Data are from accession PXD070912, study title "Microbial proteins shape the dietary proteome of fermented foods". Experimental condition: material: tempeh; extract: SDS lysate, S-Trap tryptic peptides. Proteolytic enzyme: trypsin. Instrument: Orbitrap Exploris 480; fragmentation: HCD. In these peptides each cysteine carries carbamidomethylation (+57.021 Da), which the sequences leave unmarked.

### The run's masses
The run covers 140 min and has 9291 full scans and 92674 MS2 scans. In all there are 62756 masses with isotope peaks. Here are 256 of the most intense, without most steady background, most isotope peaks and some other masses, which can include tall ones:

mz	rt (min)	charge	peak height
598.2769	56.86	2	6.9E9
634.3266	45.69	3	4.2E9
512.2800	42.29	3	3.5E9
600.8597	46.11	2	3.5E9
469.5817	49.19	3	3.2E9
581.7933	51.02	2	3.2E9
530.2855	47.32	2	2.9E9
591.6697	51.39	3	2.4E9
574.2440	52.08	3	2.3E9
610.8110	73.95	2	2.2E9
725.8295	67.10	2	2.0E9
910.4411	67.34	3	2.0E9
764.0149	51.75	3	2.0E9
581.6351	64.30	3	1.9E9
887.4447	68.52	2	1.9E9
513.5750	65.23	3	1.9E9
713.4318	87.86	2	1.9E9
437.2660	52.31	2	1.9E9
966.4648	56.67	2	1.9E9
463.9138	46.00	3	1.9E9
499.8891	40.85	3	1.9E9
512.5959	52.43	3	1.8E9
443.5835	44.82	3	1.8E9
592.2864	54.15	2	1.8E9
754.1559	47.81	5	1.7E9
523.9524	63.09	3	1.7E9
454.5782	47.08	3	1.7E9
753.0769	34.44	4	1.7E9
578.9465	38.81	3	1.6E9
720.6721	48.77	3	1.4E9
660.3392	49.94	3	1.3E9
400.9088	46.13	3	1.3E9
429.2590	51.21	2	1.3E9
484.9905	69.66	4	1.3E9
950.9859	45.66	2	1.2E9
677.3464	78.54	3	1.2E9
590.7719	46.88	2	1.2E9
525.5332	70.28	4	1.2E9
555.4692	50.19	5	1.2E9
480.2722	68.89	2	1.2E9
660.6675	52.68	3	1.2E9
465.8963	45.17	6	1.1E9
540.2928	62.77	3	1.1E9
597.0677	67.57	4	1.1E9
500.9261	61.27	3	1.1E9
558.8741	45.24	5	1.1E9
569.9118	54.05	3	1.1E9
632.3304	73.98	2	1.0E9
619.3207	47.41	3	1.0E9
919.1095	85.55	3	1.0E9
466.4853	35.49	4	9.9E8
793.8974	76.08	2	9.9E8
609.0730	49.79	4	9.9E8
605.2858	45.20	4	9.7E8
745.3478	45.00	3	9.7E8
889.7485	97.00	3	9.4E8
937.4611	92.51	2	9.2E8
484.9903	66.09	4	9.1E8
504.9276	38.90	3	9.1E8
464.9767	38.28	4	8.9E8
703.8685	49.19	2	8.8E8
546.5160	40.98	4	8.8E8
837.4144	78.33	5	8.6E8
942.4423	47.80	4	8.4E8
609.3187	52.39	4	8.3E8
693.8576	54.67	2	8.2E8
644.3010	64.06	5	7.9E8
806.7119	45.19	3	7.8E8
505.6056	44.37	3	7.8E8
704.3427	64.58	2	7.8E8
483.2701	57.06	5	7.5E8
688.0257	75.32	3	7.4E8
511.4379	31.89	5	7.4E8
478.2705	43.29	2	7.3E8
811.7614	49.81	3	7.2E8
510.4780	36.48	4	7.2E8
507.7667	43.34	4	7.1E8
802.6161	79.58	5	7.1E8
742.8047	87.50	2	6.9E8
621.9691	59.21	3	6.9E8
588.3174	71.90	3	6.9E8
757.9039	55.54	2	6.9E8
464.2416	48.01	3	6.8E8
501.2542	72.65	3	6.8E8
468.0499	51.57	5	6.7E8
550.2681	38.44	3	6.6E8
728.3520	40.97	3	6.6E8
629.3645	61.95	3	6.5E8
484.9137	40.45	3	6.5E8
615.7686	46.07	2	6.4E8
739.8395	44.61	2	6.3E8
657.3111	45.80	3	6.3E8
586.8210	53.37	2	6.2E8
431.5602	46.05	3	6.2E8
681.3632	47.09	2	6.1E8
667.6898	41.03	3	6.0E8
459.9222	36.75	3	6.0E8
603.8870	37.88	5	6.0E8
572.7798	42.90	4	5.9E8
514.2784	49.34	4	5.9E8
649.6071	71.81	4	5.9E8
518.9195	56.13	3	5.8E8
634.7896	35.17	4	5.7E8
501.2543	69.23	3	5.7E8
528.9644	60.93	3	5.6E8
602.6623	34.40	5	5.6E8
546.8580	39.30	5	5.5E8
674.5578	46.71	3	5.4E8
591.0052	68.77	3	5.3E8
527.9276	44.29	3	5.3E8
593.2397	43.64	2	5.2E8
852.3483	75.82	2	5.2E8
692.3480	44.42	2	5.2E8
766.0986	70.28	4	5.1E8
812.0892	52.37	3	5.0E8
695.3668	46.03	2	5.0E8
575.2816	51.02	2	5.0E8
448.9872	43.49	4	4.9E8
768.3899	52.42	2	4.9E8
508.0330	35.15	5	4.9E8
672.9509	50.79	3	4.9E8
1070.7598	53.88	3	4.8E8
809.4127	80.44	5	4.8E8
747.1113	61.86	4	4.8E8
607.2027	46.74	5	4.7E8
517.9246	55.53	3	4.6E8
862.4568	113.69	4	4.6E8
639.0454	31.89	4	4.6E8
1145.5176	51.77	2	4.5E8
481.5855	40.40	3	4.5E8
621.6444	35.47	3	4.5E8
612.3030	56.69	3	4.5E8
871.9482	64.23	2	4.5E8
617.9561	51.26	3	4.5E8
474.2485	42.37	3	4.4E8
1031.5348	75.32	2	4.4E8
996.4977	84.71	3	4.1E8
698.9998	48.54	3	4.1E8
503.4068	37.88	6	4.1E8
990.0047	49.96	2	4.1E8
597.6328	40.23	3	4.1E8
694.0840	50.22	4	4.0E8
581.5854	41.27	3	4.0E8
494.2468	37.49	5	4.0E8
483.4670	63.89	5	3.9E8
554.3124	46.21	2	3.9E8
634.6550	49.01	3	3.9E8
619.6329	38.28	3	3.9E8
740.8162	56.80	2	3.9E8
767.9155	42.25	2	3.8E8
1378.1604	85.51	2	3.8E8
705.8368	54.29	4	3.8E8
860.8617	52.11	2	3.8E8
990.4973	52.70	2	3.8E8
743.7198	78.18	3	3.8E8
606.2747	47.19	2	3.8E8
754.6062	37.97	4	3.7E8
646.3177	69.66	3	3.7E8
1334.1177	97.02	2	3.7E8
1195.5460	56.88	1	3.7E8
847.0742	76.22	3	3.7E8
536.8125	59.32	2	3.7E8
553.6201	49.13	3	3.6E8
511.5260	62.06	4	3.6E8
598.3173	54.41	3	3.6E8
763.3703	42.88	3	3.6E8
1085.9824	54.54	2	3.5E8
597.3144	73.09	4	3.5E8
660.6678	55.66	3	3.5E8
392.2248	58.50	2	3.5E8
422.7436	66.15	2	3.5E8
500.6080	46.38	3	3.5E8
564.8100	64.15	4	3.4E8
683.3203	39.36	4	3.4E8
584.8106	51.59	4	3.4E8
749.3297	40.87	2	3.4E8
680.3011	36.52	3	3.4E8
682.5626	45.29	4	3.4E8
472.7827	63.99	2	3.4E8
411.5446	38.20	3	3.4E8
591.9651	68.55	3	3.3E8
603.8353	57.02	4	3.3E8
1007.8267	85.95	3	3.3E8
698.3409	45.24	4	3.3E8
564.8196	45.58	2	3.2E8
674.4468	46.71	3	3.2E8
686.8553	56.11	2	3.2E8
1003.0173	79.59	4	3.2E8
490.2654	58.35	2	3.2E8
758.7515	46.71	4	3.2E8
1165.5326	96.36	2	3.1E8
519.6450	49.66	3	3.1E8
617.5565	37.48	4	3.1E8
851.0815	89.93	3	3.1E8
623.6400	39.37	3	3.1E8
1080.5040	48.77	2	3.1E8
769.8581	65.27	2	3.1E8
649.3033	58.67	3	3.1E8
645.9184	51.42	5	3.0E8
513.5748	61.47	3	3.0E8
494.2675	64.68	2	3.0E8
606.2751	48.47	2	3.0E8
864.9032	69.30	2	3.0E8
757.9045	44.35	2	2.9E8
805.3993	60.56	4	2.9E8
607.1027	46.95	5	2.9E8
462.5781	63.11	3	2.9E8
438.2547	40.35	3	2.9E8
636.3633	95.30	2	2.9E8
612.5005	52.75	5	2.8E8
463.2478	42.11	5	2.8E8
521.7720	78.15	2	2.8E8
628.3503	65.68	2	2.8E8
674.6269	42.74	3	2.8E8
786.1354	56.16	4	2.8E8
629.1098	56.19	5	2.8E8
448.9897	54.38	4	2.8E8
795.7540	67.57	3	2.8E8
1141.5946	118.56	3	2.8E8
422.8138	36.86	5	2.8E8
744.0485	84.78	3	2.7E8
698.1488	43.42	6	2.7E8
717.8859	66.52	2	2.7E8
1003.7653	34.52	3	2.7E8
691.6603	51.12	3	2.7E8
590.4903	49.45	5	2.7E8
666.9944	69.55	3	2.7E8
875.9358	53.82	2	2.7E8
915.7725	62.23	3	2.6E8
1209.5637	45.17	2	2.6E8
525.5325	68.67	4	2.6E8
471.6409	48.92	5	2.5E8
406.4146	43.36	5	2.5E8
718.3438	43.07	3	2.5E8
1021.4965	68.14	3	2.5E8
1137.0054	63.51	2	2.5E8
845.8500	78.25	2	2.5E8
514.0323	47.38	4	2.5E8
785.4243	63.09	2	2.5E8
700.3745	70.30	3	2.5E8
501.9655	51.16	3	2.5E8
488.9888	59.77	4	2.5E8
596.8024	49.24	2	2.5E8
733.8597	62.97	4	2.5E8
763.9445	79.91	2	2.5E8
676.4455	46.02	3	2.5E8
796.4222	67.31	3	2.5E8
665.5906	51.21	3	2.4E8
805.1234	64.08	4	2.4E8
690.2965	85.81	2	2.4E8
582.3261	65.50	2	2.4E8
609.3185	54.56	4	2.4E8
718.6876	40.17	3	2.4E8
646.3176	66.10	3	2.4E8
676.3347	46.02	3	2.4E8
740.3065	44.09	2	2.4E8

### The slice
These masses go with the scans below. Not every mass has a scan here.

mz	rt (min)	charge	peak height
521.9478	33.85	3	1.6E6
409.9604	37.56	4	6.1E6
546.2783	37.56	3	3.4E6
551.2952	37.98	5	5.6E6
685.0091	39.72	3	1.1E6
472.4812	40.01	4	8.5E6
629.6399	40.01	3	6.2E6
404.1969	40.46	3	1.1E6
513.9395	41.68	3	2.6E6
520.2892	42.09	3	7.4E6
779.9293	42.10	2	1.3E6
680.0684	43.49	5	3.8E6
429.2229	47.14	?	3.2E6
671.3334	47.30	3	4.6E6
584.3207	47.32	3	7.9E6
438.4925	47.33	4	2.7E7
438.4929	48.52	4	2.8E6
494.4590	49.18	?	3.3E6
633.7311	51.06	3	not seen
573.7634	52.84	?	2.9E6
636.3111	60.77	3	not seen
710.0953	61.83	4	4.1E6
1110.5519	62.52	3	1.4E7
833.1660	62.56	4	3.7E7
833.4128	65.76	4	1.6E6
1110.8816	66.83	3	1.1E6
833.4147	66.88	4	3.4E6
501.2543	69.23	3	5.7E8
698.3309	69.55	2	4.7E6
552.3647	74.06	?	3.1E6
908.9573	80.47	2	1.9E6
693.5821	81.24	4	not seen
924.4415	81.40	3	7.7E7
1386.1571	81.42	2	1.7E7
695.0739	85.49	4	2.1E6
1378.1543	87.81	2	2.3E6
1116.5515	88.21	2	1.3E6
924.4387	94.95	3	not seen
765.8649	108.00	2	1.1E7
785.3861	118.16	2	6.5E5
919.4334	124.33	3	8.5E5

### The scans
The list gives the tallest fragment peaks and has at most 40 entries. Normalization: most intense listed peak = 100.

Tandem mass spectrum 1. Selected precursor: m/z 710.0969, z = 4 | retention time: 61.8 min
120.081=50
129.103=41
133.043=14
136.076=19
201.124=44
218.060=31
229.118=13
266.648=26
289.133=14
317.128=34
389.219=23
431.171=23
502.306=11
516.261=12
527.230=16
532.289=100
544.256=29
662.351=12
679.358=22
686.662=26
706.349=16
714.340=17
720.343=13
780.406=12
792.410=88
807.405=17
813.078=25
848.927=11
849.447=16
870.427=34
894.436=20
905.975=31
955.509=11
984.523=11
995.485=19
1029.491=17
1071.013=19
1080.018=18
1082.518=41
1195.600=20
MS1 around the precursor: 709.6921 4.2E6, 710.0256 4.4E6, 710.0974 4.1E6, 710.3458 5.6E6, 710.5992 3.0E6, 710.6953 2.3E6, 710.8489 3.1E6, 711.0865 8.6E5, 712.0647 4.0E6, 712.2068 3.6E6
Leading candidate: DLGDPDKGENHARPVLGGNDTFPYPR
Match confidence: 60%
Other contenders: none in contention
Identified fragments: 532.289 [y4]; 266.648 [y4(2+)]; 679.358 [y5]; 780.406 [y6]; 813.078 [y22(3+)]; 870.427 [y24(3+)]; 229.118 [b2]; 1029.491 [b20(2+)]; 686.662 [b20(3+)]; 1080.018 [b21(2+)]; 720.343 [b21(3+)]; 848.927 [b16-18(2+)]; 1071.013 [b21-18(2+)]; 201.124 [a2]; 120.081 [immonium F]; 136.076 [immonium Y]

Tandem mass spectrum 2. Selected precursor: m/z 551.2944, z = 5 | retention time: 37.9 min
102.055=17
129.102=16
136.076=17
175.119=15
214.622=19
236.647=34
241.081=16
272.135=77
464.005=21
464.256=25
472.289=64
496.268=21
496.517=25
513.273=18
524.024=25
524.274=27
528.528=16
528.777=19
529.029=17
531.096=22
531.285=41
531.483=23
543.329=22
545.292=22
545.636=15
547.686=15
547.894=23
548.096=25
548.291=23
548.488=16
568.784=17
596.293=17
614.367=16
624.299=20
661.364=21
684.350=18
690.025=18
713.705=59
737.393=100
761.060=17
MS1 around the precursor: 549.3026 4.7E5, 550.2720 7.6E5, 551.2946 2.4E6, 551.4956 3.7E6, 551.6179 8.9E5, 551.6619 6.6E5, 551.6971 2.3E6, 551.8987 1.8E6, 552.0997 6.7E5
Leading candidate: RRDDAPRPGQPGQGPRPAGTAAAPVRT
Match confidence: 90%
Other contenders: none in contention
Identified fragments: 472.289 [y4]; 236.647 [y4(2+)]; 543.329 [y5]; 614.367 [y6]; 661.364 [y14(2+)]; 214.622 [b3(2+)]; 272.135 [b4(2+)]; 690.025 [b20(3+)]; 713.705 [b21(3+)]; 737.393 [b22(3+)]; 761.060 [b23(3+)]; 102.055 [y1-18]; 596.293 [b5-18]; 547.686 [p-18(5+)]; 547.894 [p-17(5+)]; 548.096 [p-17(5+) isotope]

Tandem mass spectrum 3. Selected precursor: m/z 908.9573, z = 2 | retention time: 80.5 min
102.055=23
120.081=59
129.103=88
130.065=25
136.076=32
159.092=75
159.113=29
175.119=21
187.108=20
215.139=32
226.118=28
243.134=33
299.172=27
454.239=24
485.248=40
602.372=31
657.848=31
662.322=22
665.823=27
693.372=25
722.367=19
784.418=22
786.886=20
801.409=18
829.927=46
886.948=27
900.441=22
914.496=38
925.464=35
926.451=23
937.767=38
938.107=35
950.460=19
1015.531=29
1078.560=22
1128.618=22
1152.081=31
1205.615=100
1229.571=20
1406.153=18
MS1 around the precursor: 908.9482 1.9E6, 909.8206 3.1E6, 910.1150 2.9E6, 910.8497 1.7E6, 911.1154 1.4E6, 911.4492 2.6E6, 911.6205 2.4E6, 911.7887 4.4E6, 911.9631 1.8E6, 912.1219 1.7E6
Leading candidate: no peptide assigned

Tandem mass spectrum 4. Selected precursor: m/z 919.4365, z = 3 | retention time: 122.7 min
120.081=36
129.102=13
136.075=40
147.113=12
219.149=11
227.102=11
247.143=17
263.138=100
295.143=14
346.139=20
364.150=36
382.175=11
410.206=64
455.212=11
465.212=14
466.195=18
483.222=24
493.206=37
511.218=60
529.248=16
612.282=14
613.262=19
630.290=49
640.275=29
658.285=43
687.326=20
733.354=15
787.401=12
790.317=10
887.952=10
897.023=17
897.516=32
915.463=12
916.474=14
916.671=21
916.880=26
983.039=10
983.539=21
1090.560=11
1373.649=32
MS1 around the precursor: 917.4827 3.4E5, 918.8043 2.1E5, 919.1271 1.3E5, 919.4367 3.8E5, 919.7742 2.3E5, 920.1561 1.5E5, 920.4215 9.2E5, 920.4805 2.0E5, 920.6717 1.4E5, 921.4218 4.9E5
Leading candidate: VFYLAGNPDIEYPETMQQQQQQK isolated at M+1
Match confidence: 55%
Other contenders: VFYLAGN[+0.9840]PDIEYPETMQQQQQQK (confidence 25%)
The 1 Da shift has two readings: isotope or deamidation.
Identified fragments, assuming the first: 147.113 [y1]; 787.401 [y6]; 915.463 [y7]; 1373.649 [y11]; 687.326 [y11(2+)]; 247.143 [b2]; 410.206 [b3]; 1090.560 [b10]; 129.102 [y1-18]; 630.290 [y10-17(2+)]; 219.149 [a2]; 455.212 [PDIE internal]; 120.081 [immonium F]; 136.075 [immonium Y]; 916.474 [y7 isotope]

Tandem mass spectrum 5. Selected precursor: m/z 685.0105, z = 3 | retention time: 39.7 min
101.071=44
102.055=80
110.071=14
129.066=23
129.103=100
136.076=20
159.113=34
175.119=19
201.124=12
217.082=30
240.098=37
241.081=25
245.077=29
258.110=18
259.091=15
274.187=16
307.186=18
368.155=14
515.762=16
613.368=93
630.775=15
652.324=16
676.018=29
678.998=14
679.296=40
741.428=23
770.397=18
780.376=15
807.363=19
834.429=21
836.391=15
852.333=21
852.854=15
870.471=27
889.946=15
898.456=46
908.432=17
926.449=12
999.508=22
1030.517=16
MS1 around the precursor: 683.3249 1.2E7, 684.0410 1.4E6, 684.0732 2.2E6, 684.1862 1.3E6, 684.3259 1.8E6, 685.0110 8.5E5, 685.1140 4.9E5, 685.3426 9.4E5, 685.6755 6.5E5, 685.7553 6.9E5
Leading candidate: EQQQRQQQEEQPLEVR
Match confidence: 99%
Other contenders: none in contention
Identified fragments: 175.119 [y1]; 274.187 [y2]; 613.368 [y5]; 307.186 [y5(2+)]; 741.428 [y6]; 870.471 [y7]; 999.508 [y8]; 770.397 [y12(2+)]; 834.429 [y13(2+)]; 898.456 [y14(2+)]; 258.110 [b2]; 926.449 [b7]; 889.946 [y14-17(2+)]; 240.098 [b2-18]; 241.081 [b2-17]; 368.155 [b3-18]; 652.324 [b5-18]; 780.376 [b6-18]; 908.432 [b7-18]; 102.055 [a1]; 678.998 [p-18(3+)]; 259.091 [EE internal]; 101.071 [immonium Q]

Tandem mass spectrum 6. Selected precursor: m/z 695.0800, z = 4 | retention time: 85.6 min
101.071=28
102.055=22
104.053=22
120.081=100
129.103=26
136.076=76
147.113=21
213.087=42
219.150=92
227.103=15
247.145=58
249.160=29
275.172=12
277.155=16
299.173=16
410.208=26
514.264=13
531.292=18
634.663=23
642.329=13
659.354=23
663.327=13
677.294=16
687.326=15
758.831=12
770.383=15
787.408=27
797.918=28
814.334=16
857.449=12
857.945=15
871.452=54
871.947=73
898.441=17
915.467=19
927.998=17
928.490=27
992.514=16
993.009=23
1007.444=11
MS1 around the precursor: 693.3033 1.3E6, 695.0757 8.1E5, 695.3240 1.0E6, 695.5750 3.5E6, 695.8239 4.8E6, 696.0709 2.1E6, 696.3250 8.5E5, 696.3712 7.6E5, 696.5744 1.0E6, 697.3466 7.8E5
Leading candidate: VFYLAGNPDIEYPETMQQQQQQK with a sodium ion in place of a proton (+21.982 Da) (unlocalised)
Match confidence: 40%
Other contenders: none in contention
Identified fragments: 147.113 [y1]; 275.172 [y2]; 531.292 [y4]; 659.354 [y5]; 787.408 [y6]; 915.467 [y7]; 247.145 [b2]; 410.208 [b3]; 129.103 [y1-18]; 514.264 [y4-17]; 642.329 [y5-17]; 770.383 [y6-17]; 898.441 [y7-17]; 219.150 [a2]; 213.087 [PD internal]; 249.160 [YL-28 internal]; 277.155 [YL internal]; 101.071 [immonium Q]; 102.055 [immonium E]; 104.053 [immonium M]; 120.081 [immonium F]; 136.076 [immonium Y]

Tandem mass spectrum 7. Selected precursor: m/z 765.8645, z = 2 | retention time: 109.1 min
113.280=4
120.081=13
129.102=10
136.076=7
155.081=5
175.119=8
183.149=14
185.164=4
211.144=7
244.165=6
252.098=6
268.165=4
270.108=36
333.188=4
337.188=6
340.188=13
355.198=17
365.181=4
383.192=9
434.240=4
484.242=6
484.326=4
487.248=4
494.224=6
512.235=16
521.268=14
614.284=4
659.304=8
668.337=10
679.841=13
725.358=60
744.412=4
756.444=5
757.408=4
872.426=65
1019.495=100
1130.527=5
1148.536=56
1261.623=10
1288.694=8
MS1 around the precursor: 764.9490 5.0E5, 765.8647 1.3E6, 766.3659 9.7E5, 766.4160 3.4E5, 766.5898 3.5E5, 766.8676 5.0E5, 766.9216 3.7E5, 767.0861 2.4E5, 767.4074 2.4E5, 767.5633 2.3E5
Leading candidate: DGPLEFFGFSTSAR
Match confidence: 99%
Other contenders: none in contention
Identified fragments: 175.119 [y1]; 333.188 [y3]; 434.240 [y4]; 521.268 [y5]; 668.337 [y6]; 725.358 [y7]; 872.426 [y8]; 1019.495 [y9]; 1148.536 [y10]; 1261.623 [y11]; 679.841 [y12(2+)]; 270.108 [b3]; 383.192 [b4]; 512.235 [b5]; 659.304 [b6]; 1130.527 [y10-18]; 252.098 [b3-18]; 365.181 [b4-18]; 494.224 [b5-18]; 355.198 [a4]; 484.242 [a5]; 155.081 [GP internal]; 183.149 [PL-28 internal]; 211.144 [PL internal]; 268.165 [GPL internal]; 340.188 [PLE internal]; 120.081 [immonium F]

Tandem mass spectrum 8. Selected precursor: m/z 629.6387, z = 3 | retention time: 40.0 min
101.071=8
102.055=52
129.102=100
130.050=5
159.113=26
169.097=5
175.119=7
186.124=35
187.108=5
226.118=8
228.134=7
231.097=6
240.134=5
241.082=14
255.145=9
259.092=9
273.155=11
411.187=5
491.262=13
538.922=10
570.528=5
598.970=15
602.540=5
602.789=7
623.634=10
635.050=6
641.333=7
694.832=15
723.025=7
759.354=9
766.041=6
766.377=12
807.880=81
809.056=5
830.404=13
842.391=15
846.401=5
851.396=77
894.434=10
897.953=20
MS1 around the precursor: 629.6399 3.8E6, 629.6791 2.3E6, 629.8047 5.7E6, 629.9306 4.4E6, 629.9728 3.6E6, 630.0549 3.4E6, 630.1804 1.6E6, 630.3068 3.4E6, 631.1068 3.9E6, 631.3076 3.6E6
Leading candidate: GKSPEGVEWEQEEARR
Match confidence: 90%
Other contenders: none in contention
Identified fragments: 175.119 [y1]; 694.832 [y11(2+)]; 759.354 [y12(2+)]; 807.880 [y13(2+)]; 538.922 [y13(3+)]; 851.396 [y14(2+)]; 186.124 [b2]; 273.155 [b3]; 842.391 [y14-18(2+)]; 169.097 [b2-17]; 255.145 [b3-18]; 766.377 [b8-18]; 623.634 [p-18(3+)]; 231.097 [EE-28 internal]; 241.082 [EE-18 internal]; 259.092 [EE internal]; 101.071 [immonium Q]; 102.055 [immonium E]

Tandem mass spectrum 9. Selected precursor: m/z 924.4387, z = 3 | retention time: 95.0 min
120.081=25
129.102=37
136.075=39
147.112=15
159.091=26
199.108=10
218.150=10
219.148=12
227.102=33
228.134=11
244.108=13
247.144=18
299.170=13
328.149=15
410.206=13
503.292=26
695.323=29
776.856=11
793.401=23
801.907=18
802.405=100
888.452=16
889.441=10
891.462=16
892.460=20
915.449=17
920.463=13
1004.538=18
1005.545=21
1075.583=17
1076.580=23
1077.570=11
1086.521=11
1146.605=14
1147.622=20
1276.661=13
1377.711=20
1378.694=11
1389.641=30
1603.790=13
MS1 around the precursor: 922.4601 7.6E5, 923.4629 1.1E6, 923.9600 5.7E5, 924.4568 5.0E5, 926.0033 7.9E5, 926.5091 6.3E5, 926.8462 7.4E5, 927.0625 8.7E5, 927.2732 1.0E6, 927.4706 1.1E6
Leading candidate: VFYLAGNPDIEYPETM[+15.9949]QQQQQQK
Match confidence: 90%
Other contenders: none in contention
Identified fragments: 147.112 [y1]; 1389.641 [y11]; 695.323 [y11(2+)]; 776.856 [y12(2+)]; 247.144 [b2]; 410.206 [b3]; 129.102 [y1-18]; 219.148 [a2]; 328.149 [PET internal]; 120.081 [immonium F]; 136.075 [immonium Y]

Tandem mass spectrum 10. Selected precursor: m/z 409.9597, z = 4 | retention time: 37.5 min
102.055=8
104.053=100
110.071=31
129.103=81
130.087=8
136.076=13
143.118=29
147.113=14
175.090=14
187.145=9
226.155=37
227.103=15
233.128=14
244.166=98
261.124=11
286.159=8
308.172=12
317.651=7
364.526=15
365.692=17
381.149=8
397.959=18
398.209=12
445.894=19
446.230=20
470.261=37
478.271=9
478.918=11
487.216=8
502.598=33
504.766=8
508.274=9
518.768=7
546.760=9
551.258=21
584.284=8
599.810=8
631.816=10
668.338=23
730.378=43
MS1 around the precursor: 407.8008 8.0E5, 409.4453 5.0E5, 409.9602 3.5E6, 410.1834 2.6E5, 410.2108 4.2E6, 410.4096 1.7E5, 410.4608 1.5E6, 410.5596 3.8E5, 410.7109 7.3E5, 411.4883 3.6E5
Leading candidate: MAVHNEPKPYPEPK
Match confidence: 99%
Other contenders: none in contention
Identified fragments: 147.113 [y1]; 244.166 [y2]; 470.261 [y4]; 730.378 [y6]; 365.692 [y6(2+)]; 478.271 [y8(2+)]; 599.810 [y10(2+)]; 668.338 [y11(2+)]; 445.894 [y11(3+)]; 478.918 [y12(3+)]; 502.598 [y13(3+)]; 584.284 [b10(2+)]; 129.103 [y1-18]; 130.087 [y1-17]; 226.155 [y2-18]; 175.090 [a2]; 227.103 [EP internal]; 233.128 [PY-28 internal]; 261.124 [PY internal]; 308.172 [AVH internal]; 381.149 [HNE internal]; 487.216 [PYPE internal]; 102.055 [immonium E]; 104.053 [immonium M]; 110.071 [immonium H]; 136.076 [immonium Y]; 446.230 [y11(3+) isotope]

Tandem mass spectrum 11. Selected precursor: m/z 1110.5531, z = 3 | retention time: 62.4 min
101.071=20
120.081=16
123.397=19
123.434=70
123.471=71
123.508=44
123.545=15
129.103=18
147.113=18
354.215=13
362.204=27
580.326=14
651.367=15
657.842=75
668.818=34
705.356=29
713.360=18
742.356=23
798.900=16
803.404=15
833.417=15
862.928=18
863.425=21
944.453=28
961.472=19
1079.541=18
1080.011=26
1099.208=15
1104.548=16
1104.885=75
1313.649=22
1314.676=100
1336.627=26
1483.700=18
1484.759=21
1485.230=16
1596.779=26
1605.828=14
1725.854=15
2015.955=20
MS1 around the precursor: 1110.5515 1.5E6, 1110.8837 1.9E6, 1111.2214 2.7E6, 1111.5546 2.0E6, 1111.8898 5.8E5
Leading candidate: RFYLAGNQEQEFLQYQPQKQQGGTQSQK
Match confidence: 99%
Other contenders: none in contention
Identified fragments: 147.113 [y1]; 362.204 [y3]; 705.356 [y7]; 833.417 [y8]; 961.472 [y9]; 1314.676 [y12]; 657.842 [y12(2+)]; 1605.828 [y14]; 803.404 [y14(2+)]; 580.326 [b4]; 651.367 [b5]; 1079.541 [b9]; 1336.627 [b11]; 668.818 [b11(2+)]; 1483.700 [b12]; 742.356 [b12(2+)]; 1596.779 [b13]; 798.900 [b13(2+)]; 862.928 [b14(2+)]; 944.453 [b15(2+)]; 2015.955 [b16]; 129.103 [y1-18]; 713.360 [y13-17(2+)]; 1104.548 [p-18(3+)]; 1104.885 [p-17(3+)]; 354.215 [PQK internal]; 101.071 [immonium Q]; 120.081 [immonium F]; 863.425 [b14(2+) isotope]

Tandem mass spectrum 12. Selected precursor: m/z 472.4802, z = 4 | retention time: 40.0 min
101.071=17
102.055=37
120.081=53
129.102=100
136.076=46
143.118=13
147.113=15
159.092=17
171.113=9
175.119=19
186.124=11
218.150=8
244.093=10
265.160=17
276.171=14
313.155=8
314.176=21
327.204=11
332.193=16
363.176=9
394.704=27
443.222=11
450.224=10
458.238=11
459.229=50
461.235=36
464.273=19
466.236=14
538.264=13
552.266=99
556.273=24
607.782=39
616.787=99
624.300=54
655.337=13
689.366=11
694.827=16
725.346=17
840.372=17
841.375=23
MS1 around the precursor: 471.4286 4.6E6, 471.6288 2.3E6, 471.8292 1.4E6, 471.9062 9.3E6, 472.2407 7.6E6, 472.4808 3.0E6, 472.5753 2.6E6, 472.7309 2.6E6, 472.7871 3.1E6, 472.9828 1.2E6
The same neutral mass as scan 8, in a different charge state and at about the same time. The peaks in common include that scan's b2, y1 and y11(2+).
Leading candidate: GKSPEGVEWEQEEARR
Match confidence: 99%
Other contenders: none in contention
Identified fragments: 175.119 [y1]; 394.704 [y6(2+)]; 459.229 [y7(2+)]; 552.266 [y8(2+)]; 616.787 [y9(2+)]; 694.827 [y11(2+)]; 186.124 [b2]; 556.273 [b6]; 655.337 [b7]; 450.224 [y7-18(2+)]; 607.782 [y9-18(2+)]; 538.264 [b6-18]; 101.071 [immonium Q]; 102.055 [immonium E]; 159.092 [immonium W]

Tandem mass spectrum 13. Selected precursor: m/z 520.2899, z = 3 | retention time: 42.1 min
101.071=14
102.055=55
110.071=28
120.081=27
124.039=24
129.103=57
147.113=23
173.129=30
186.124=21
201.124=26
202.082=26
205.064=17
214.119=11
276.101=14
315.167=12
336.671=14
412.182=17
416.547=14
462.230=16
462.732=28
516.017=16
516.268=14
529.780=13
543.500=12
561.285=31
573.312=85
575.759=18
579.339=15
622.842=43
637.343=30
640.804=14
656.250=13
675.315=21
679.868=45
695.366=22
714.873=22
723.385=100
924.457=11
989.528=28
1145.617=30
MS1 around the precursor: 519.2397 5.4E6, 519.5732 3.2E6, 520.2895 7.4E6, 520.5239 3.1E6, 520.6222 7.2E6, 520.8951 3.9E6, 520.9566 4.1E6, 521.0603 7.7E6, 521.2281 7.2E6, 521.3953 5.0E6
Leading candidate: ISNVGVEQDKGVSVK
Match confidence: 90%
Other contenders: none in contention
Identified fragments: 147.113 [y1]; 989.528 [y9]; 1145.617 [y11]; 573.312 [y11(2+)]; 622.842 [y12(2+)]; 679.868 [y13(2+)]; 723.385 [y14(2+)]; 201.124 [b2]; 315.167 [b3]; 129.103 [y1-18]; 714.873 [y14-17(2+)]; 173.129 [a2]; 186.124 [KG internal]; 202.082 [SN internal]; 214.119 [NV internal]; 101.071 [immonium Q]; 102.055 [immonium E]

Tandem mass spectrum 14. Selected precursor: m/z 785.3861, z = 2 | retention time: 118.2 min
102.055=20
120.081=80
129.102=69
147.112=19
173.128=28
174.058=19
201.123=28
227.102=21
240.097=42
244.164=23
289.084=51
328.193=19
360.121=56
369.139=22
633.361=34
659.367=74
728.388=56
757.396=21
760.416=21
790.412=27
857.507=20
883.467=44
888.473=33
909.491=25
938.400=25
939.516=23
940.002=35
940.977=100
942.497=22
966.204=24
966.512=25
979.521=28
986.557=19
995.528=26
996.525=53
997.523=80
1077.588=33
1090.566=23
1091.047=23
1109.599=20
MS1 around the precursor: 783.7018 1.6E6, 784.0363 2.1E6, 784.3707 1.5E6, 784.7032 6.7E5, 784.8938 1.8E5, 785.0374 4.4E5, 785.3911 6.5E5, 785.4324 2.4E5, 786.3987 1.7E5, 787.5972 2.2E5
Leading candidate: no reliable match

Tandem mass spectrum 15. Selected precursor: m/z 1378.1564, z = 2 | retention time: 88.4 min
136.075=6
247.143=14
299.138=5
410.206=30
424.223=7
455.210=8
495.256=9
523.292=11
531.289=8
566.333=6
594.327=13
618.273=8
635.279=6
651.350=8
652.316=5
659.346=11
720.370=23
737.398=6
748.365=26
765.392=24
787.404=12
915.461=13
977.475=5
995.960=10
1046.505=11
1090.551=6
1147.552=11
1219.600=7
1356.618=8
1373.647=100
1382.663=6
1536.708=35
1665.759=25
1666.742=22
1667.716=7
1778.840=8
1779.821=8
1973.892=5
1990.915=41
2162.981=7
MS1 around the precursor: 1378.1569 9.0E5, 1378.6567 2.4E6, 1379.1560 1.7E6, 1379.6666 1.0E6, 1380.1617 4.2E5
Compared with scan 9, this peptide measures about 16.00 Da lighter. Recurring here: scan 9's b2 and b3. Shifted by that mass: that scan's y11 to 1373.647.
Leading candidate: VFYLAGNPDIEYPETMQQQQQQK
Match confidence: 99%
Other contenders: none in contention
Identified fragments: 531.289 [y4]; 659.346 [y5]; 787.404 [y6]; 915.461 [y7]; 1046.505 [y8]; 1147.552 [y9]; 1373.647 [y11]; 1536.708 [y12]; 1665.759 [y13]; 1778.840 [y14]; 1990.915 [y16]; 995.960 [y16(2+)]; 247.143 [b2]; 410.206 [b3]; 523.292 [b4]; 594.327 [b5]; 651.350 [b6]; 765.392 [b7]; 977.475 [b9]; 1090.551 [b10]; 1219.600 [b11]; 1382.663 [b12]; 1356.618 [y11-17]; 1973.892 [y16-17]; 748.365 [b7-17]; 566.333 [a5]; 737.398 [a7]; 424.223 [FYL internal]; 455.210 [PDIE internal]; 618.273 [PDIEY internal]; 136.075 [immonium Y]

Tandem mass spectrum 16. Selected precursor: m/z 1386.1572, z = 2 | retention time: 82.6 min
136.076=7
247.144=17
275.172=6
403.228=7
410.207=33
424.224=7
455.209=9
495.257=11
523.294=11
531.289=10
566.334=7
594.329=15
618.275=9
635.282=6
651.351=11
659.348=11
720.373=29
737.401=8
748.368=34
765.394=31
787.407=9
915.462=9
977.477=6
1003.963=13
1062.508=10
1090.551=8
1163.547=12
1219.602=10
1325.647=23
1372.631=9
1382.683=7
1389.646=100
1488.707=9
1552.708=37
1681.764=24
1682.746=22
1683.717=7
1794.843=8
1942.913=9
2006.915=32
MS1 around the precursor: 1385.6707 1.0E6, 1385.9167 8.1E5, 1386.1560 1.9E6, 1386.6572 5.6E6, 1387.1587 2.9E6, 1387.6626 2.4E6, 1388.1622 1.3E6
Same neutral mass as scan 9, in a different charge state, but 12 min earlier. The peaks in common include scan 9's b2, b3 and y11.
Leading candidate: VFYLAGNPDIEYPETM[+15.9949]QQQQQQK
Match confidence: 99%
Other contenders: none in contention
Identified fragments: 275.172 [y2]; 403.228 [y3]; 531.289 [y4]; 659.348 [y5]; 787.407 [y6]; 915.462 [y7]; 1062.508 [y8]; 1163.547 [y9]; 1389.646 [y11]; 1552.708 [y12]; 1681.764 [y13]; 1794.843 [y14]; 2006.915 [y16]; 1003.963 [y16(2+)]; 247.144 [b2]; 410.207 [b3]; 523.294 [b4]; 594.329 [b5]; 651.351 [b6]; 765.394 [b7]; 977.477 [b9]; 1090.551 [b10]; 1219.602 [b11]; 1325.647 [y11-64]; 1372.631 [y11-17]; 1488.707 [y12-64]; 1942.913 [y16-64]; 748.368 [b7-17]; 566.334 [a5]; 737.401 [a7]; 424.224 [FYL internal]; 495.257 [FYLA internal]; 618.275 [PDIEY internal]; 136.076 [immonium Y]

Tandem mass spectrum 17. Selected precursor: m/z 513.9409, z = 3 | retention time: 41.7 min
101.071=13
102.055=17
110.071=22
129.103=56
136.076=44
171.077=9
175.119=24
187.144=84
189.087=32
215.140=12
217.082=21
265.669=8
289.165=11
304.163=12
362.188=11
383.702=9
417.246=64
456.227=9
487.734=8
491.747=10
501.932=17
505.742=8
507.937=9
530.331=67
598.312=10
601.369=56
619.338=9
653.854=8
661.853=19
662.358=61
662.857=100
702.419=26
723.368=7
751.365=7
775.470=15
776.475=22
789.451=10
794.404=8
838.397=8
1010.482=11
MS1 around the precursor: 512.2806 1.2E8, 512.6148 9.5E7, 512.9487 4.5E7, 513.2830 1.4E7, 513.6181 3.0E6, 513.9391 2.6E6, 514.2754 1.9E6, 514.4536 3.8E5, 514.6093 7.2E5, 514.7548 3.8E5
Leading candidate: SEKKDYSTAILER
Match confidence: 99%
Other contenders: none in contention
Identified fragments: 175.119 [y1]; 304.163 [y2]; 417.246 [y3]; 530.331 [y4]; 265.669 [y4(2+)]; 601.369 [y5]; 702.419 [y6]; 789.451 [y7]; 217.082 [b2]; 751.365 [b6]; 838.397 [b7]; 1010.482 [b9]; 505.742 [b9(2+)]; 653.854 [y11-17(2+)]; 189.087 [a2]; 723.368 [a6]; 507.937 [p-18(3+)]; 102.055 [immonium E]; 136.076 [immonium Y]

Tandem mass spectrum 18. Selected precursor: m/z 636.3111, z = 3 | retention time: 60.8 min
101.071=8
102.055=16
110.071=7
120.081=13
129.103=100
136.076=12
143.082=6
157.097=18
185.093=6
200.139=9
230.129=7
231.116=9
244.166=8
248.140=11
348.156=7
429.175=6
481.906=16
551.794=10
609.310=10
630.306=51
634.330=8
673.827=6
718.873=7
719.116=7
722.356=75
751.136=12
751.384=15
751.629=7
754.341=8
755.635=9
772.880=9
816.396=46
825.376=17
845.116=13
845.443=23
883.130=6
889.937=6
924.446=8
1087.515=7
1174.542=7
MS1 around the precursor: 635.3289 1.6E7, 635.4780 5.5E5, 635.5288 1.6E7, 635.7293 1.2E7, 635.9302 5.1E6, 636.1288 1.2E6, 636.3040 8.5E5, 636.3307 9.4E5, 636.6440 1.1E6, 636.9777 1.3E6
Leading candidate: QFSTPEDMLAGTSNRPR
Match confidence: 90%
Other contenders: none in contention
Identified fragments: 551.794 [y10(2+)]; 609.310 [y11(2+)]; 673.827 [y12(2+)]; 722.356 [y13(2+)]; 772.880 [y14(2+)]; 816.396 [y15(2+)]; 889.937 [y16(2+)]; 101.071 [a1]; 248.140 [a2]; 630.306 [p-18(3+)]; 102.055 [immonium E]; 120.081 [immonium F]

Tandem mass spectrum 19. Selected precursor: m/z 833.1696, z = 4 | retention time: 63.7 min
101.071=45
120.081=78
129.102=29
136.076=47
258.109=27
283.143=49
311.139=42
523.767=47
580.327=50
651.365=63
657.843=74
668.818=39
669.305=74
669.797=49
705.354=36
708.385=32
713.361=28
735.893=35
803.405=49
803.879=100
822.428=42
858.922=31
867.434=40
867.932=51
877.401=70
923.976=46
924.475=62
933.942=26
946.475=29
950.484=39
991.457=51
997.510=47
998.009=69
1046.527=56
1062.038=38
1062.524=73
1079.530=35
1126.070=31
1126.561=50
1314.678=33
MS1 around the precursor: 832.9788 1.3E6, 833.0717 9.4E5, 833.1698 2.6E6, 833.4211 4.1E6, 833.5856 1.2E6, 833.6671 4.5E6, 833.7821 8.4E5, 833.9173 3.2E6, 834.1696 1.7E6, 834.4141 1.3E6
The same neutral mass as scan 11, in a different charge state. The peaks in common include scan 11's b4, b5, b9, b11(2+), y7, y12, y12(2+) and y14(2+).
Leading candidate: RFYLAGNQEQEFLQYQPQKQQGGTQSQK
Match confidence: 90%
Other contenders: none in contention
Identified fragments: 705.354 [y7]; 1314.678 [y12]; 657.843 [y12(2+)]; 803.405 [y14(2+)]; 867.434 [y15(2+)]; 923.976 [y16(2+)]; 997.510 [y17(2+)]; 1062.038 [y18(2+)]; 1126.070 [y19(2+)]; 580.327 [b4]; 651.365 [b5]; 708.385 [b6]; 822.428 [b7]; 950.484 [b8]; 1079.530 [b9]; 668.818 [b11(2+)]; 129.102 [y1-18]; 713.361 [y13-17(2+)]; 858.922 [y15-17(2+)]; 258.109 [QE internal]; 283.143 [FY-28 internal]; 311.139 [FY internal]; 101.071 [immonium Q]; 120.081 [immonium F]; 136.076 [immonium Y]; 867.932 [y15(2+) isotope]; 924.475 [y16(2+) isotope]; 998.009 [y17(2+) isotope]

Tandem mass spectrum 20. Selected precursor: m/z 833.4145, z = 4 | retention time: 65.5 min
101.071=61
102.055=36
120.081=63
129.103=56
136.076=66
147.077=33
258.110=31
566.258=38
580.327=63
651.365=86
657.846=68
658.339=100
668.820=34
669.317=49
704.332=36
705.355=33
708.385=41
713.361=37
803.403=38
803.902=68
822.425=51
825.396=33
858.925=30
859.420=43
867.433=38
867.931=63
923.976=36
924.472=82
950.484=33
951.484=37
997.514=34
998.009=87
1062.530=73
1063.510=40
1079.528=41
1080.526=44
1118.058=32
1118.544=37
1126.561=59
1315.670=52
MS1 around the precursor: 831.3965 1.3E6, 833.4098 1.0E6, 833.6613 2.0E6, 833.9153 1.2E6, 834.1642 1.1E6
Leading candidate: RFYLAGNQEQEFLQYQPQKQ[+0.9840]QGGTQSQK
Match confidence: 25%
Other contenders: RFYLAGNQEQEFLQYQPQKQQ[+0.9840]GGTQSQK (confidence 25%); RFYLAGNQEQEFLQYQPQ[+0.9840]KQQGGTQSQK (confidence 25%); RFYLAGNQEQEFLQYQPQKQQGGTQSQK isolated at M+1 (confidence 5%)
Identified fragments, assuming the first: 705.355 [y7]; 1315.670 [y12]; 658.339 [y12(2+)]; 803.902 [y14(2+)]; 867.931 [y15(2+)]; 924.472 [y16(2+)]; 998.009 [y17(2+)]; 1062.530 [y18(2+)]; 1126.561 [y19(2+)]; 580.327 [b4]; 651.365 [b5]; 708.385 [b6]; 822.425 [b7]; 950.484 [b8]; 1079.528 [b9]; 668.820 [b11(2+)]; 129.103 [y1-18]; 713.361 [y13-18(2+)]; 858.925 [y15-18(2+)]; 859.420 [y15-17(2+)]; 1118.058 [y19-17(2+)]; 258.110 [QE internal]; 101.071 [immonium Q]; 102.055 [immonium E]; 120.081 [immonium F]; 136.076 [immonium Y]; 669.317 [b11(2+) isotope]; 951.484 [b8 isotope]; 1080.526 [b9 isotope]

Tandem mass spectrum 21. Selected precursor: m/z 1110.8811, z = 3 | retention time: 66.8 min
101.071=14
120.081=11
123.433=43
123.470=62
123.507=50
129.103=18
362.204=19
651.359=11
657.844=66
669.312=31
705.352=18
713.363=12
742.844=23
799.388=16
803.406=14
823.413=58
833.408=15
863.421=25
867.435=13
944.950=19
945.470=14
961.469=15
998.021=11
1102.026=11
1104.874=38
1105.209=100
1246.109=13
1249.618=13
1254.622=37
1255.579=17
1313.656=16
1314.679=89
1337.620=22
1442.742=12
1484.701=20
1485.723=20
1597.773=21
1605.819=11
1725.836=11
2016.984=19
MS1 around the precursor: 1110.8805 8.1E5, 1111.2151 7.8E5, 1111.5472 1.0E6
Against scan 19, this peptide measures about 0.97 Da heavier. The peaks in common include scan 19's b5, y7, y12, y12(2+), y14(2+) and y15(2+). Shifted by that mass, divided by the ion's charge: scan 19's b7 to 823.413, b11(2+) to 669.312.
Leading candidate: RFYLAGN[+0.9840]QEQEFLQYQPQKQQGGTQSQK
Match confidence: 90%
Other contenders: none in contention
Identified fragments: 362.204 [y3]; 705.352 [y7]; 833.408 [y8]; 961.469 [y9]; 1314.679 [y12]; 657.844 [y12(2+)]; 1442.742 [y13]; 1605.819 [y14]; 803.406 [y14(2+)]; 867.435 [y15(2+)]; 1254.622 [y21(2+)]; 651.359 [b5]; 823.413 [b7]; 1337.620 [b11]; 669.312 [b11(2+)]; 1484.701 [b12]; 742.844 [b12(2+)]; 1597.773 [b13]; 799.388 [b13(2+)]; 1725.836 [b14]; 863.421 [b14(2+)]; 944.950 [b15(2+)]; 2016.984 [b16]; 1249.618 [b20(2+)]; 1313.656 [b21(2+)]; 129.103 [y1-18]; 713.363 [y13-17(2+)]; 1246.109 [y21-17(2+)]; 1104.874 [p-18(3+)]; 1105.209 [p-17(3+)]; 101.071 [immonium Q]; 120.081 [immonium F]

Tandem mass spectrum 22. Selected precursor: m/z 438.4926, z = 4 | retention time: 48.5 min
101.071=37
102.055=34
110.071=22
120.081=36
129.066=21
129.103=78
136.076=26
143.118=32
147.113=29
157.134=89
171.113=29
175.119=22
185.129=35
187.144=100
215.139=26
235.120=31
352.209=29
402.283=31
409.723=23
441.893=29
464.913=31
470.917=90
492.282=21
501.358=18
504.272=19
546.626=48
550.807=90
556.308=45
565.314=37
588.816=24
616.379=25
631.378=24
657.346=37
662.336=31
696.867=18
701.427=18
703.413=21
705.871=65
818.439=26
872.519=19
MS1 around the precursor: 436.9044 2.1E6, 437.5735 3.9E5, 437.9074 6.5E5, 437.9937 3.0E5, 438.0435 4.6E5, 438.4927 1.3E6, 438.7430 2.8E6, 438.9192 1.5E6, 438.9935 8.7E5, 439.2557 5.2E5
Leading candidate: IGAVPHGLSTDSDVVKR
Match confidence: 99%
Other contenders: none in contention
Identified fragments: 175.119 [y1]; 402.283 [y3]; 616.379 [y5]; 703.413 [y6]; 352.209 [y6(2+)]; 818.439 [y7]; 409.723 [y7(2+)]; 588.816 [y11(2+)]; 657.346 [y12(2+)]; 705.871 [y13(2+)]; 470.917 [y13(3+)]; 546.626 [y16(3+)]; 171.113 [b2]; 696.867 [y13-18(2+)]; 143.118 [a2]; 110.071 [immonium H]

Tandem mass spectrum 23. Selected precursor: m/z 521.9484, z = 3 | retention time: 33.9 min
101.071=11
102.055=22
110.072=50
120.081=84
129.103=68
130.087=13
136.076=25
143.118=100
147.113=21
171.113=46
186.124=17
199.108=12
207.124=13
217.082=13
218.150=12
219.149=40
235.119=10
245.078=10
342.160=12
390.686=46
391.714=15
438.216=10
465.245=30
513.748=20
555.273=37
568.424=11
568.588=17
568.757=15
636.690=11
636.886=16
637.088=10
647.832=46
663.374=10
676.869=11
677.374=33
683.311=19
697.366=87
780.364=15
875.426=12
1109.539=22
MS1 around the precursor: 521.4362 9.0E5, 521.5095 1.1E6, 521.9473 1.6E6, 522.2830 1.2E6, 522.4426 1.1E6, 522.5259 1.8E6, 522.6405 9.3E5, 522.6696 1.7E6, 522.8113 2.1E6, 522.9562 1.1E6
Leading candidate: AVVGKPHHEEVYAK
Match confidence: 90%
Other contenders: none in contention
Identified fragments: 147.113 [y1]; 218.150 [y2]; 875.426 [y7]; 438.216 [y7(2+)]; 1109.539 [y9]; 555.273 [y9(2+)]; 647.832 [y11(2+)]; 697.366 [y12(2+)]; 465.245 [y12(3+)]; 171.113 [b2]; 129.103 [y1-18]; 130.087 [y1-17]; 219.149 [b5-18(2+)]; 143.118 [a2]; 186.124 [GK internal]; 207.124 [PH-28 internal]; 235.119 [PH internal]; 102.055 [immonium E]; 110.072 [immonium H]; 136.076 [immonium Y]

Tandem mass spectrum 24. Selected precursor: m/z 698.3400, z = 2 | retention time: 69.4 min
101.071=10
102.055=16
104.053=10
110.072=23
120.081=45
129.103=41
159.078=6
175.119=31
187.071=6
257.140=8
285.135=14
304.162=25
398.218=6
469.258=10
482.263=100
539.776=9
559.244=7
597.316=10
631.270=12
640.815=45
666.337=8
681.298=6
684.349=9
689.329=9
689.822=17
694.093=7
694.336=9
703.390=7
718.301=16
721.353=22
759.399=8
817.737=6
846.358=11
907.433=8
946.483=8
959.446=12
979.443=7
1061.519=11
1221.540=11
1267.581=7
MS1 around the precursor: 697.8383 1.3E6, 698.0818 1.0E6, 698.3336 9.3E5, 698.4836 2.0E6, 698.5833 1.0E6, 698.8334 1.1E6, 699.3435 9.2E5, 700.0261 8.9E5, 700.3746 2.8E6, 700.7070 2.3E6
Leading candidate: KSSWWPFGGESK
Match confidence: 90%
Other contenders: none in contention
Identified fragments: 721.353 [y7]; 907.433 [y8]; 1267.581 [y11]; 129.103 [y1-18]; 959.446 [b8-17]; 689.329 [p-18(2+)]; 689.822 [p-17(2+)]; 102.055 [immonium E]; 120.081 [immonium F]

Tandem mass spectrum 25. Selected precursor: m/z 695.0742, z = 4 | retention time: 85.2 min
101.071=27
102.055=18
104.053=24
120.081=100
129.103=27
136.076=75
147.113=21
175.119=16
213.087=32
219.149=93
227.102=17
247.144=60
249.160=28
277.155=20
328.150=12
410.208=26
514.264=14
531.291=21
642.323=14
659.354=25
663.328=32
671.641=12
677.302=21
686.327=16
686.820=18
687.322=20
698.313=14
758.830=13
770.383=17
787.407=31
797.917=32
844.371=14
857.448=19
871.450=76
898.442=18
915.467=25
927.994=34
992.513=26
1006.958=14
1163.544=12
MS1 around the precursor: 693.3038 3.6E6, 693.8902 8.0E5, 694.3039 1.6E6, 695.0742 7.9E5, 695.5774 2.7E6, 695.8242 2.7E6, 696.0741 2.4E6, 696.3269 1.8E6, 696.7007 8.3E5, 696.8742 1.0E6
Leading candidate: VFYLAGNPDIEYPETMQQQQQQK, carrying a sodium ion in place of a proton (+21.982 Da) at an undetermined site
Match confidence: 40%
Other contenders: none in contention
Identified fragments: 147.113 [y1]; 531.291 [y4]; 659.354 [y5]; 787.407 [y6]; 915.467 [y7]; 687.322 [y11(2+)]; 844.371 [y13(2+)]; 1006.958 [y16(2+)]; 247.144 [b2]; 410.208 [b3]; 129.103 [y1-18]; 514.264 [y4-17]; 642.323 [y5-17]; 770.383 [y6-17]; 898.442 [y7-17]; 219.149 [a2]; 213.087 [PD internal]; 227.102 [PE internal]; 249.160 [YL-28 internal]; 277.155 [YL internal]; 328.150 [PET internal]; 101.071 [immonium Q]; 102.055 [immonium E]; 104.053 [immonium M]; 120.081 [immonium F]; 136.076 [immonium Y]

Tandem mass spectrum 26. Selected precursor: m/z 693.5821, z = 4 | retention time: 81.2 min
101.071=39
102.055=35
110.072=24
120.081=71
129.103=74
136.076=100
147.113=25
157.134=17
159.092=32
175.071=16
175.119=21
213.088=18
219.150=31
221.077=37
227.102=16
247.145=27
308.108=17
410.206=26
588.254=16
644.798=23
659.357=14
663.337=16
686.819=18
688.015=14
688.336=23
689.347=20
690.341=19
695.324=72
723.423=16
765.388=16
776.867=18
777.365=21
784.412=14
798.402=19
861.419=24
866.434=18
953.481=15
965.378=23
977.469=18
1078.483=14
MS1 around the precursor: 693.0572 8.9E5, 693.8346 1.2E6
Same neutral mass as scan 16, at another charge. The peaks in common include that scan's b2, b3, b7, b9 and y5.
Leading candidate: VFYLAGNPDIEYPETM[+15.9949]QQQQQQK
Match confidence: 90%
Other contenders: none in contention
Identified fragments: 147.113 [y1]; 659.357 [y5]; 695.324 [y11(2+)]; 776.867 [y12(2+)]; 247.145 [b2]; 410.206 [b3]; 765.388 [b7]; 977.469 [b9]; 129.103 [y1-18]; 686.819 [y11-17(2+)]; 219.150 [a2]; 213.088 [PD internal]; 227.102 [PE internal]; 101.071 [immonium Q]; 102.055 [immonium E]; 120.081 [immonium F]; 136.076 [immonium Y]; 777.365 [y12(2+) isotope]

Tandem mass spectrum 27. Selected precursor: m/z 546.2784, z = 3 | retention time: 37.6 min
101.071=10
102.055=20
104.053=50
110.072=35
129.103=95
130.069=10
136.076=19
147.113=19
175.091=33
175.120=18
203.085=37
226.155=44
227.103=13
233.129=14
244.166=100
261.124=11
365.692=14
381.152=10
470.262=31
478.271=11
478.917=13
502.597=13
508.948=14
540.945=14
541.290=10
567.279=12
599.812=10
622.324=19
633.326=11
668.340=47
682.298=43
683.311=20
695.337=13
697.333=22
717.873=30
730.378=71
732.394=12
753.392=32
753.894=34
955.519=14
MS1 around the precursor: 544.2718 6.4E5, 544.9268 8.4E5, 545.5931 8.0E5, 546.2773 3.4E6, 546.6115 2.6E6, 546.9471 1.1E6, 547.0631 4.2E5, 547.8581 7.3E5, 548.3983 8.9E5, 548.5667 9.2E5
Same neutral mass as scan 10, at another charge and at about the same time. Shared peaks include scan 10's y4, y6, y6(2+), y8(2+), y10(2+), y11(2+), y12(3+) and y13(3+).
Leading candidate: MAVHNEPKPYPEPK
Match confidence: 99%
Other contenders: none in contention
Identified fragments: 147.113 [y1]; 244.166 [y2]; 470.262 [y4]; 633.326 [y5]; 730.378 [y6]; 365.692 [y6(2+)]; 955.519 [y8]; 478.271 [y8(2+)]; 599.812 [y10(2+)]; 668.340 [y11(2+)]; 717.873 [y12(2+)]; 478.917 [y12(3+)]; 753.392 [y13(2+)]; 502.597 [y13(3+)]; 203.085 [b2]; 682.298 [b6]; 697.333 [b12(2+)]; 129.103 [y1-18]; 226.155 [y2-18]; 175.091 [a2]; 227.103 [EP internal]; 233.129 [PY-28 internal]; 261.124 [PY internal]; 381.152 [HNE internal]; 102.055 [immonium E]; 104.053 [immonium M]; 110.072 [immonium H]; 136.076 [immonium Y]; 753.894 [y13(2+) isotope]

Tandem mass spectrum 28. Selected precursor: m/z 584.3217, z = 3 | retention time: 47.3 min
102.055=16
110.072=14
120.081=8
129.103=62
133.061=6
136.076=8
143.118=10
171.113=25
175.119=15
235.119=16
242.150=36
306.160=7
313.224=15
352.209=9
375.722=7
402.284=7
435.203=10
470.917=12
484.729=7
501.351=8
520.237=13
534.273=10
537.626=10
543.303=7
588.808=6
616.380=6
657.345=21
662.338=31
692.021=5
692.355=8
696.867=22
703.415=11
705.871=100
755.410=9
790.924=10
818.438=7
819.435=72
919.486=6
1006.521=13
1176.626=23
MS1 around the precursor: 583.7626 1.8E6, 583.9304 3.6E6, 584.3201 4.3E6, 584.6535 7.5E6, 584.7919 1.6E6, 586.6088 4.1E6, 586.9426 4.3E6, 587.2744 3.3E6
Same neutral mass as scan 22, at another charge. Shared peaks include scan 22's y1, y3, y5, y6, y6(2+), y7, y12(2+) and y13(2+).
Leading candidate: IGAVPHGLSTDSDVVKR
Match confidence: 99%
Other contenders: none in contention
Identified fragments: 175.119 [y1]; 402.284 [y3]; 501.351 [y4]; 616.380 [y5]; 703.415 [y6]; 352.209 [y6(2+)]; 818.438 [y7]; 919.486 [y8]; 1006.521 [y9]; 1176.626 [y11]; 657.345 [y12(2+)]; 705.871 [y13(2+)]; 755.410 [y14(2+)]; 790.924 [y15(2+)]; 819.435 [y16(2+)]; 171.113 [b2]; 242.150 [b3]; 696.867 [y13-18(2+)]; 143.118 [a2]; 235.119 [PH internal]; 110.072 [immonium H]

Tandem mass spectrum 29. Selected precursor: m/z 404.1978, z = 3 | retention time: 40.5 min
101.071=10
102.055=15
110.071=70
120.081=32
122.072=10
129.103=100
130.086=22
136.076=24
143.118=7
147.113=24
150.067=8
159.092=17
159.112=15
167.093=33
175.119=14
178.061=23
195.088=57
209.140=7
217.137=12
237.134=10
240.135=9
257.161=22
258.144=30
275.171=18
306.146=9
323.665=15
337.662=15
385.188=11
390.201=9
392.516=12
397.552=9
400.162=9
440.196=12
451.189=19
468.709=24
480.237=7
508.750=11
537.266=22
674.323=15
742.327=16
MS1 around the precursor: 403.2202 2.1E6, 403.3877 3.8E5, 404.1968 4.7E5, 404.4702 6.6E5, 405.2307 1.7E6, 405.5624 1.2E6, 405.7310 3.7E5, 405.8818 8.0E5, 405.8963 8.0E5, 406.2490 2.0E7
Leading candidate: GHGVWHFDQK
Match confidence: 99%
Other contenders: none in contention
Identified fragments: 147.113 [y1]; 275.171 [y2]; 390.201 [y3]; 480.237 [y7(2+)]; 508.750 [y8(2+)]; 385.188 [y9(3+)]; 195.088 [b2]; 537.266 [b5]; 674.323 [b6]; 337.662 [b6(2+)]; 468.709 [b8(2+)]; 129.103 [y1-18]; 130.086 [y1-17]; 257.161 [y2-18]; 258.144 [y2-17]; 167.093 [a2]; 400.162 [HFD internal]; 101.071 [immonium Q]; 110.071 [immonium H]; 120.081 [immonium F]; 159.092 [immonium W]

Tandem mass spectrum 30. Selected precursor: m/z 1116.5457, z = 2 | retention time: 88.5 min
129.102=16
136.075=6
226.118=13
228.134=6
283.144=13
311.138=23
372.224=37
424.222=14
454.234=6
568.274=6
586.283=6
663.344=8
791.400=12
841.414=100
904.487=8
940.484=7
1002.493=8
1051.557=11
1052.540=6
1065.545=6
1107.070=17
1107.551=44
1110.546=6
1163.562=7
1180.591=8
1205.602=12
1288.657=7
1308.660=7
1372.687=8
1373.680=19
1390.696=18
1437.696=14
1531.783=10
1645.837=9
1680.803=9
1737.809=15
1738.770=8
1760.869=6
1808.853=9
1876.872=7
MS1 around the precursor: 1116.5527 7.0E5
Leading candidate: FYLAGN[+0.9840]QEQEFLQYQPQK
Match confidence: 65%
Other contenders: FYLAGNQ[+0.9840]EQEFLQYQPQK (confidence 20%); FYLAGNQEQEFLQYQPQK isolated at M+1 (confidence 5%)
Identified fragments, assuming the first: 372.224 [y3]; 663.344 [y5]; 791.400 [y6]; 904.487 [y7]; 1051.557 [y8]; 1180.591 [y9]; 1308.660 [y10]; 1437.696 [y11]; 1737.809 [y14]; 1808.853 [y15]; 311.138 [b2]; 424.222 [b3]; 129.102 [y1-18]; 1163.562 [y9-17]; 283.144 [a2]; 136.075 [immonium Y]

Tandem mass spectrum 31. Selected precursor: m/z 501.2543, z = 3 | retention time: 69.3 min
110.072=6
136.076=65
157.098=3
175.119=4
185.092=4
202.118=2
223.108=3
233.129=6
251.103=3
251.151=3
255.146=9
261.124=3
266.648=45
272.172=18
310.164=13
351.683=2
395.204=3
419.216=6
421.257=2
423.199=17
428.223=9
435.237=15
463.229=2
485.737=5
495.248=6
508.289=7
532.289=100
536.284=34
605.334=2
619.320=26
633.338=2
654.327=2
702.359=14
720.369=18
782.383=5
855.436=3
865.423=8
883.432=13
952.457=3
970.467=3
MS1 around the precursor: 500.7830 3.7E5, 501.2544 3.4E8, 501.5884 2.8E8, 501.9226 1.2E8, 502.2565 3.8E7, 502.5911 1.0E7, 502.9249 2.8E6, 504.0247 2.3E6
Leading candidate: SLEEVLDPSVGNSR
Match confidence: 50%
Other contenders: none in contention
Identified fragments: 175.119 [y1]; 532.289 [y5]; 266.648 [y5(2+)]; 619.320 [y6]; 310.164 [y6(2+)]; 970.467 [b9]; 952.457 [b9-18]; 495.248 [p-18(3+)]; 157.098 [VG internal]; 185.092 [PS internal]

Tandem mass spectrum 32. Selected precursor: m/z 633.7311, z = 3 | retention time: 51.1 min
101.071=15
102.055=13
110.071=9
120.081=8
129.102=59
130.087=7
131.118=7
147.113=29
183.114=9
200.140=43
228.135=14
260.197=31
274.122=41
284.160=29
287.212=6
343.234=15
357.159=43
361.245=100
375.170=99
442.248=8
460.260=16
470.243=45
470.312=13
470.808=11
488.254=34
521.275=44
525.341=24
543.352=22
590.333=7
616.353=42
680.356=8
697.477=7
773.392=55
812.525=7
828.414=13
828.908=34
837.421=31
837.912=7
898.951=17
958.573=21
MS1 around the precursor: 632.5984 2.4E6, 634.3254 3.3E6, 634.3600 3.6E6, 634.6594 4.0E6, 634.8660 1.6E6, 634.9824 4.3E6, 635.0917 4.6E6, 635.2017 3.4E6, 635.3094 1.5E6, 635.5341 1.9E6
Leading candidate: RLVLSKNKPLVVQFQK isolated at M+2
Match confidence: 45%
Other contenders: none in contention
Identified fragments: 147.113 [y1]; 958.573 [y8]; 697.477 [b6]; 470.312 [b8(2+)]; 129.102 [y1-18]; 130.087 [y1-17]; 101.071 [immonium Q]; 120.081 [immonium F]

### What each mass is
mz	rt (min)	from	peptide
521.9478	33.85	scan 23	AVVGKPHHEEVYAK
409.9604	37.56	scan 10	MAVHNEPKPYPEPK
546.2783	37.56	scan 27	MAVHNEPKPYPEPK
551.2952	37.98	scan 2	RRDDAPRPGQPGQGPRPAGTAAAPVRT
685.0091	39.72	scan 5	EQQQRQQQEEQPLEVR
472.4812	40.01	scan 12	GKSPEGVEWEQEEARR
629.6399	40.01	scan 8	GKSPEGVEWEQEEARR
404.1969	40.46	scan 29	GHGVWHFDQK
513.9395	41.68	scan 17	SEKKDYSTAILER
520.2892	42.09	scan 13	ISNVGVEQDKGVSVK
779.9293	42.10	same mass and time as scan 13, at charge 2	ISNVGVEQDKGVSVK
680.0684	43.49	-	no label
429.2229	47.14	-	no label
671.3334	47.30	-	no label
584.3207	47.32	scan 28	IGAVPHGLSTDSDVVKR
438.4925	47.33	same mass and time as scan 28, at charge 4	IGAVPHGLSTDSDVVKR
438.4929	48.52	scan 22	IGAVPHGLSTDSDVVKR
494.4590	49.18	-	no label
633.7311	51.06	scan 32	RLVLSKNKPLVVQFQK isolated at M+2 (only a guess)
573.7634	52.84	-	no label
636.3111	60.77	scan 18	QFSTPEDMLAGTSNRPR
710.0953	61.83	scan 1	DLGDPDKGENHARPVLGGNDTFPYPR (uncertain)
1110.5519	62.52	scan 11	RFYLAGNQEQEFLQYQPQKQQGGTQSQK
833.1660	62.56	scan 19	RFYLAGNQEQEFLQYQPQKQQGGTQSQK
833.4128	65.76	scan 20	RFYLAGNQEQEFLQYQPQKQ[+0.9840]QGGTQSQK (modification uncertain)
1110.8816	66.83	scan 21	RFYLAGN[+0.9840]QEQEFLQYQPQKQQGGTQSQK
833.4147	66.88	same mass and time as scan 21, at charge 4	RFYLAGN[+0.9840]QEQEFLQYQPQKQQGGTQSQK
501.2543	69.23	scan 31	SLEEVLDPSVGNSR (uncertain)
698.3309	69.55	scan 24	KSSWWPFGGESK
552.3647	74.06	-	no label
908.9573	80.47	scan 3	no label
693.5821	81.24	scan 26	VFYLAGNPDIEYPETM[+15.9949]QQQQQQK
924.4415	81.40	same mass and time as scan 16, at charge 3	VFYLAGNPDIEYPETM[+15.9949]QQQQQQK
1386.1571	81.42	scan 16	VFYLAGNPDIEYPETM[+15.9949]QQQQQQK
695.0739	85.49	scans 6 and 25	VFYLAGNPDIEYPETMQQQQQQK with a sodium ion in place of a proton (+21.982 Da) (unlocalised) (only a guess)
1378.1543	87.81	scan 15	VFYLAGNPDIEYPETMQQQQQQK
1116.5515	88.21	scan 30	FYLAGN[+0.9840]QEQEFLQYQPQK (modification uncertain)
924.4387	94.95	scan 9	VFYLAGNPDIEYPETM[+15.9949]QQQQQQK
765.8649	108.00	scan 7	DGPLEFFGFSTSAR
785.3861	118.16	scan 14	no label
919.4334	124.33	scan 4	VFYLAGNPDIEYPETMQQQQQQK isolated at M+1 (uncertain)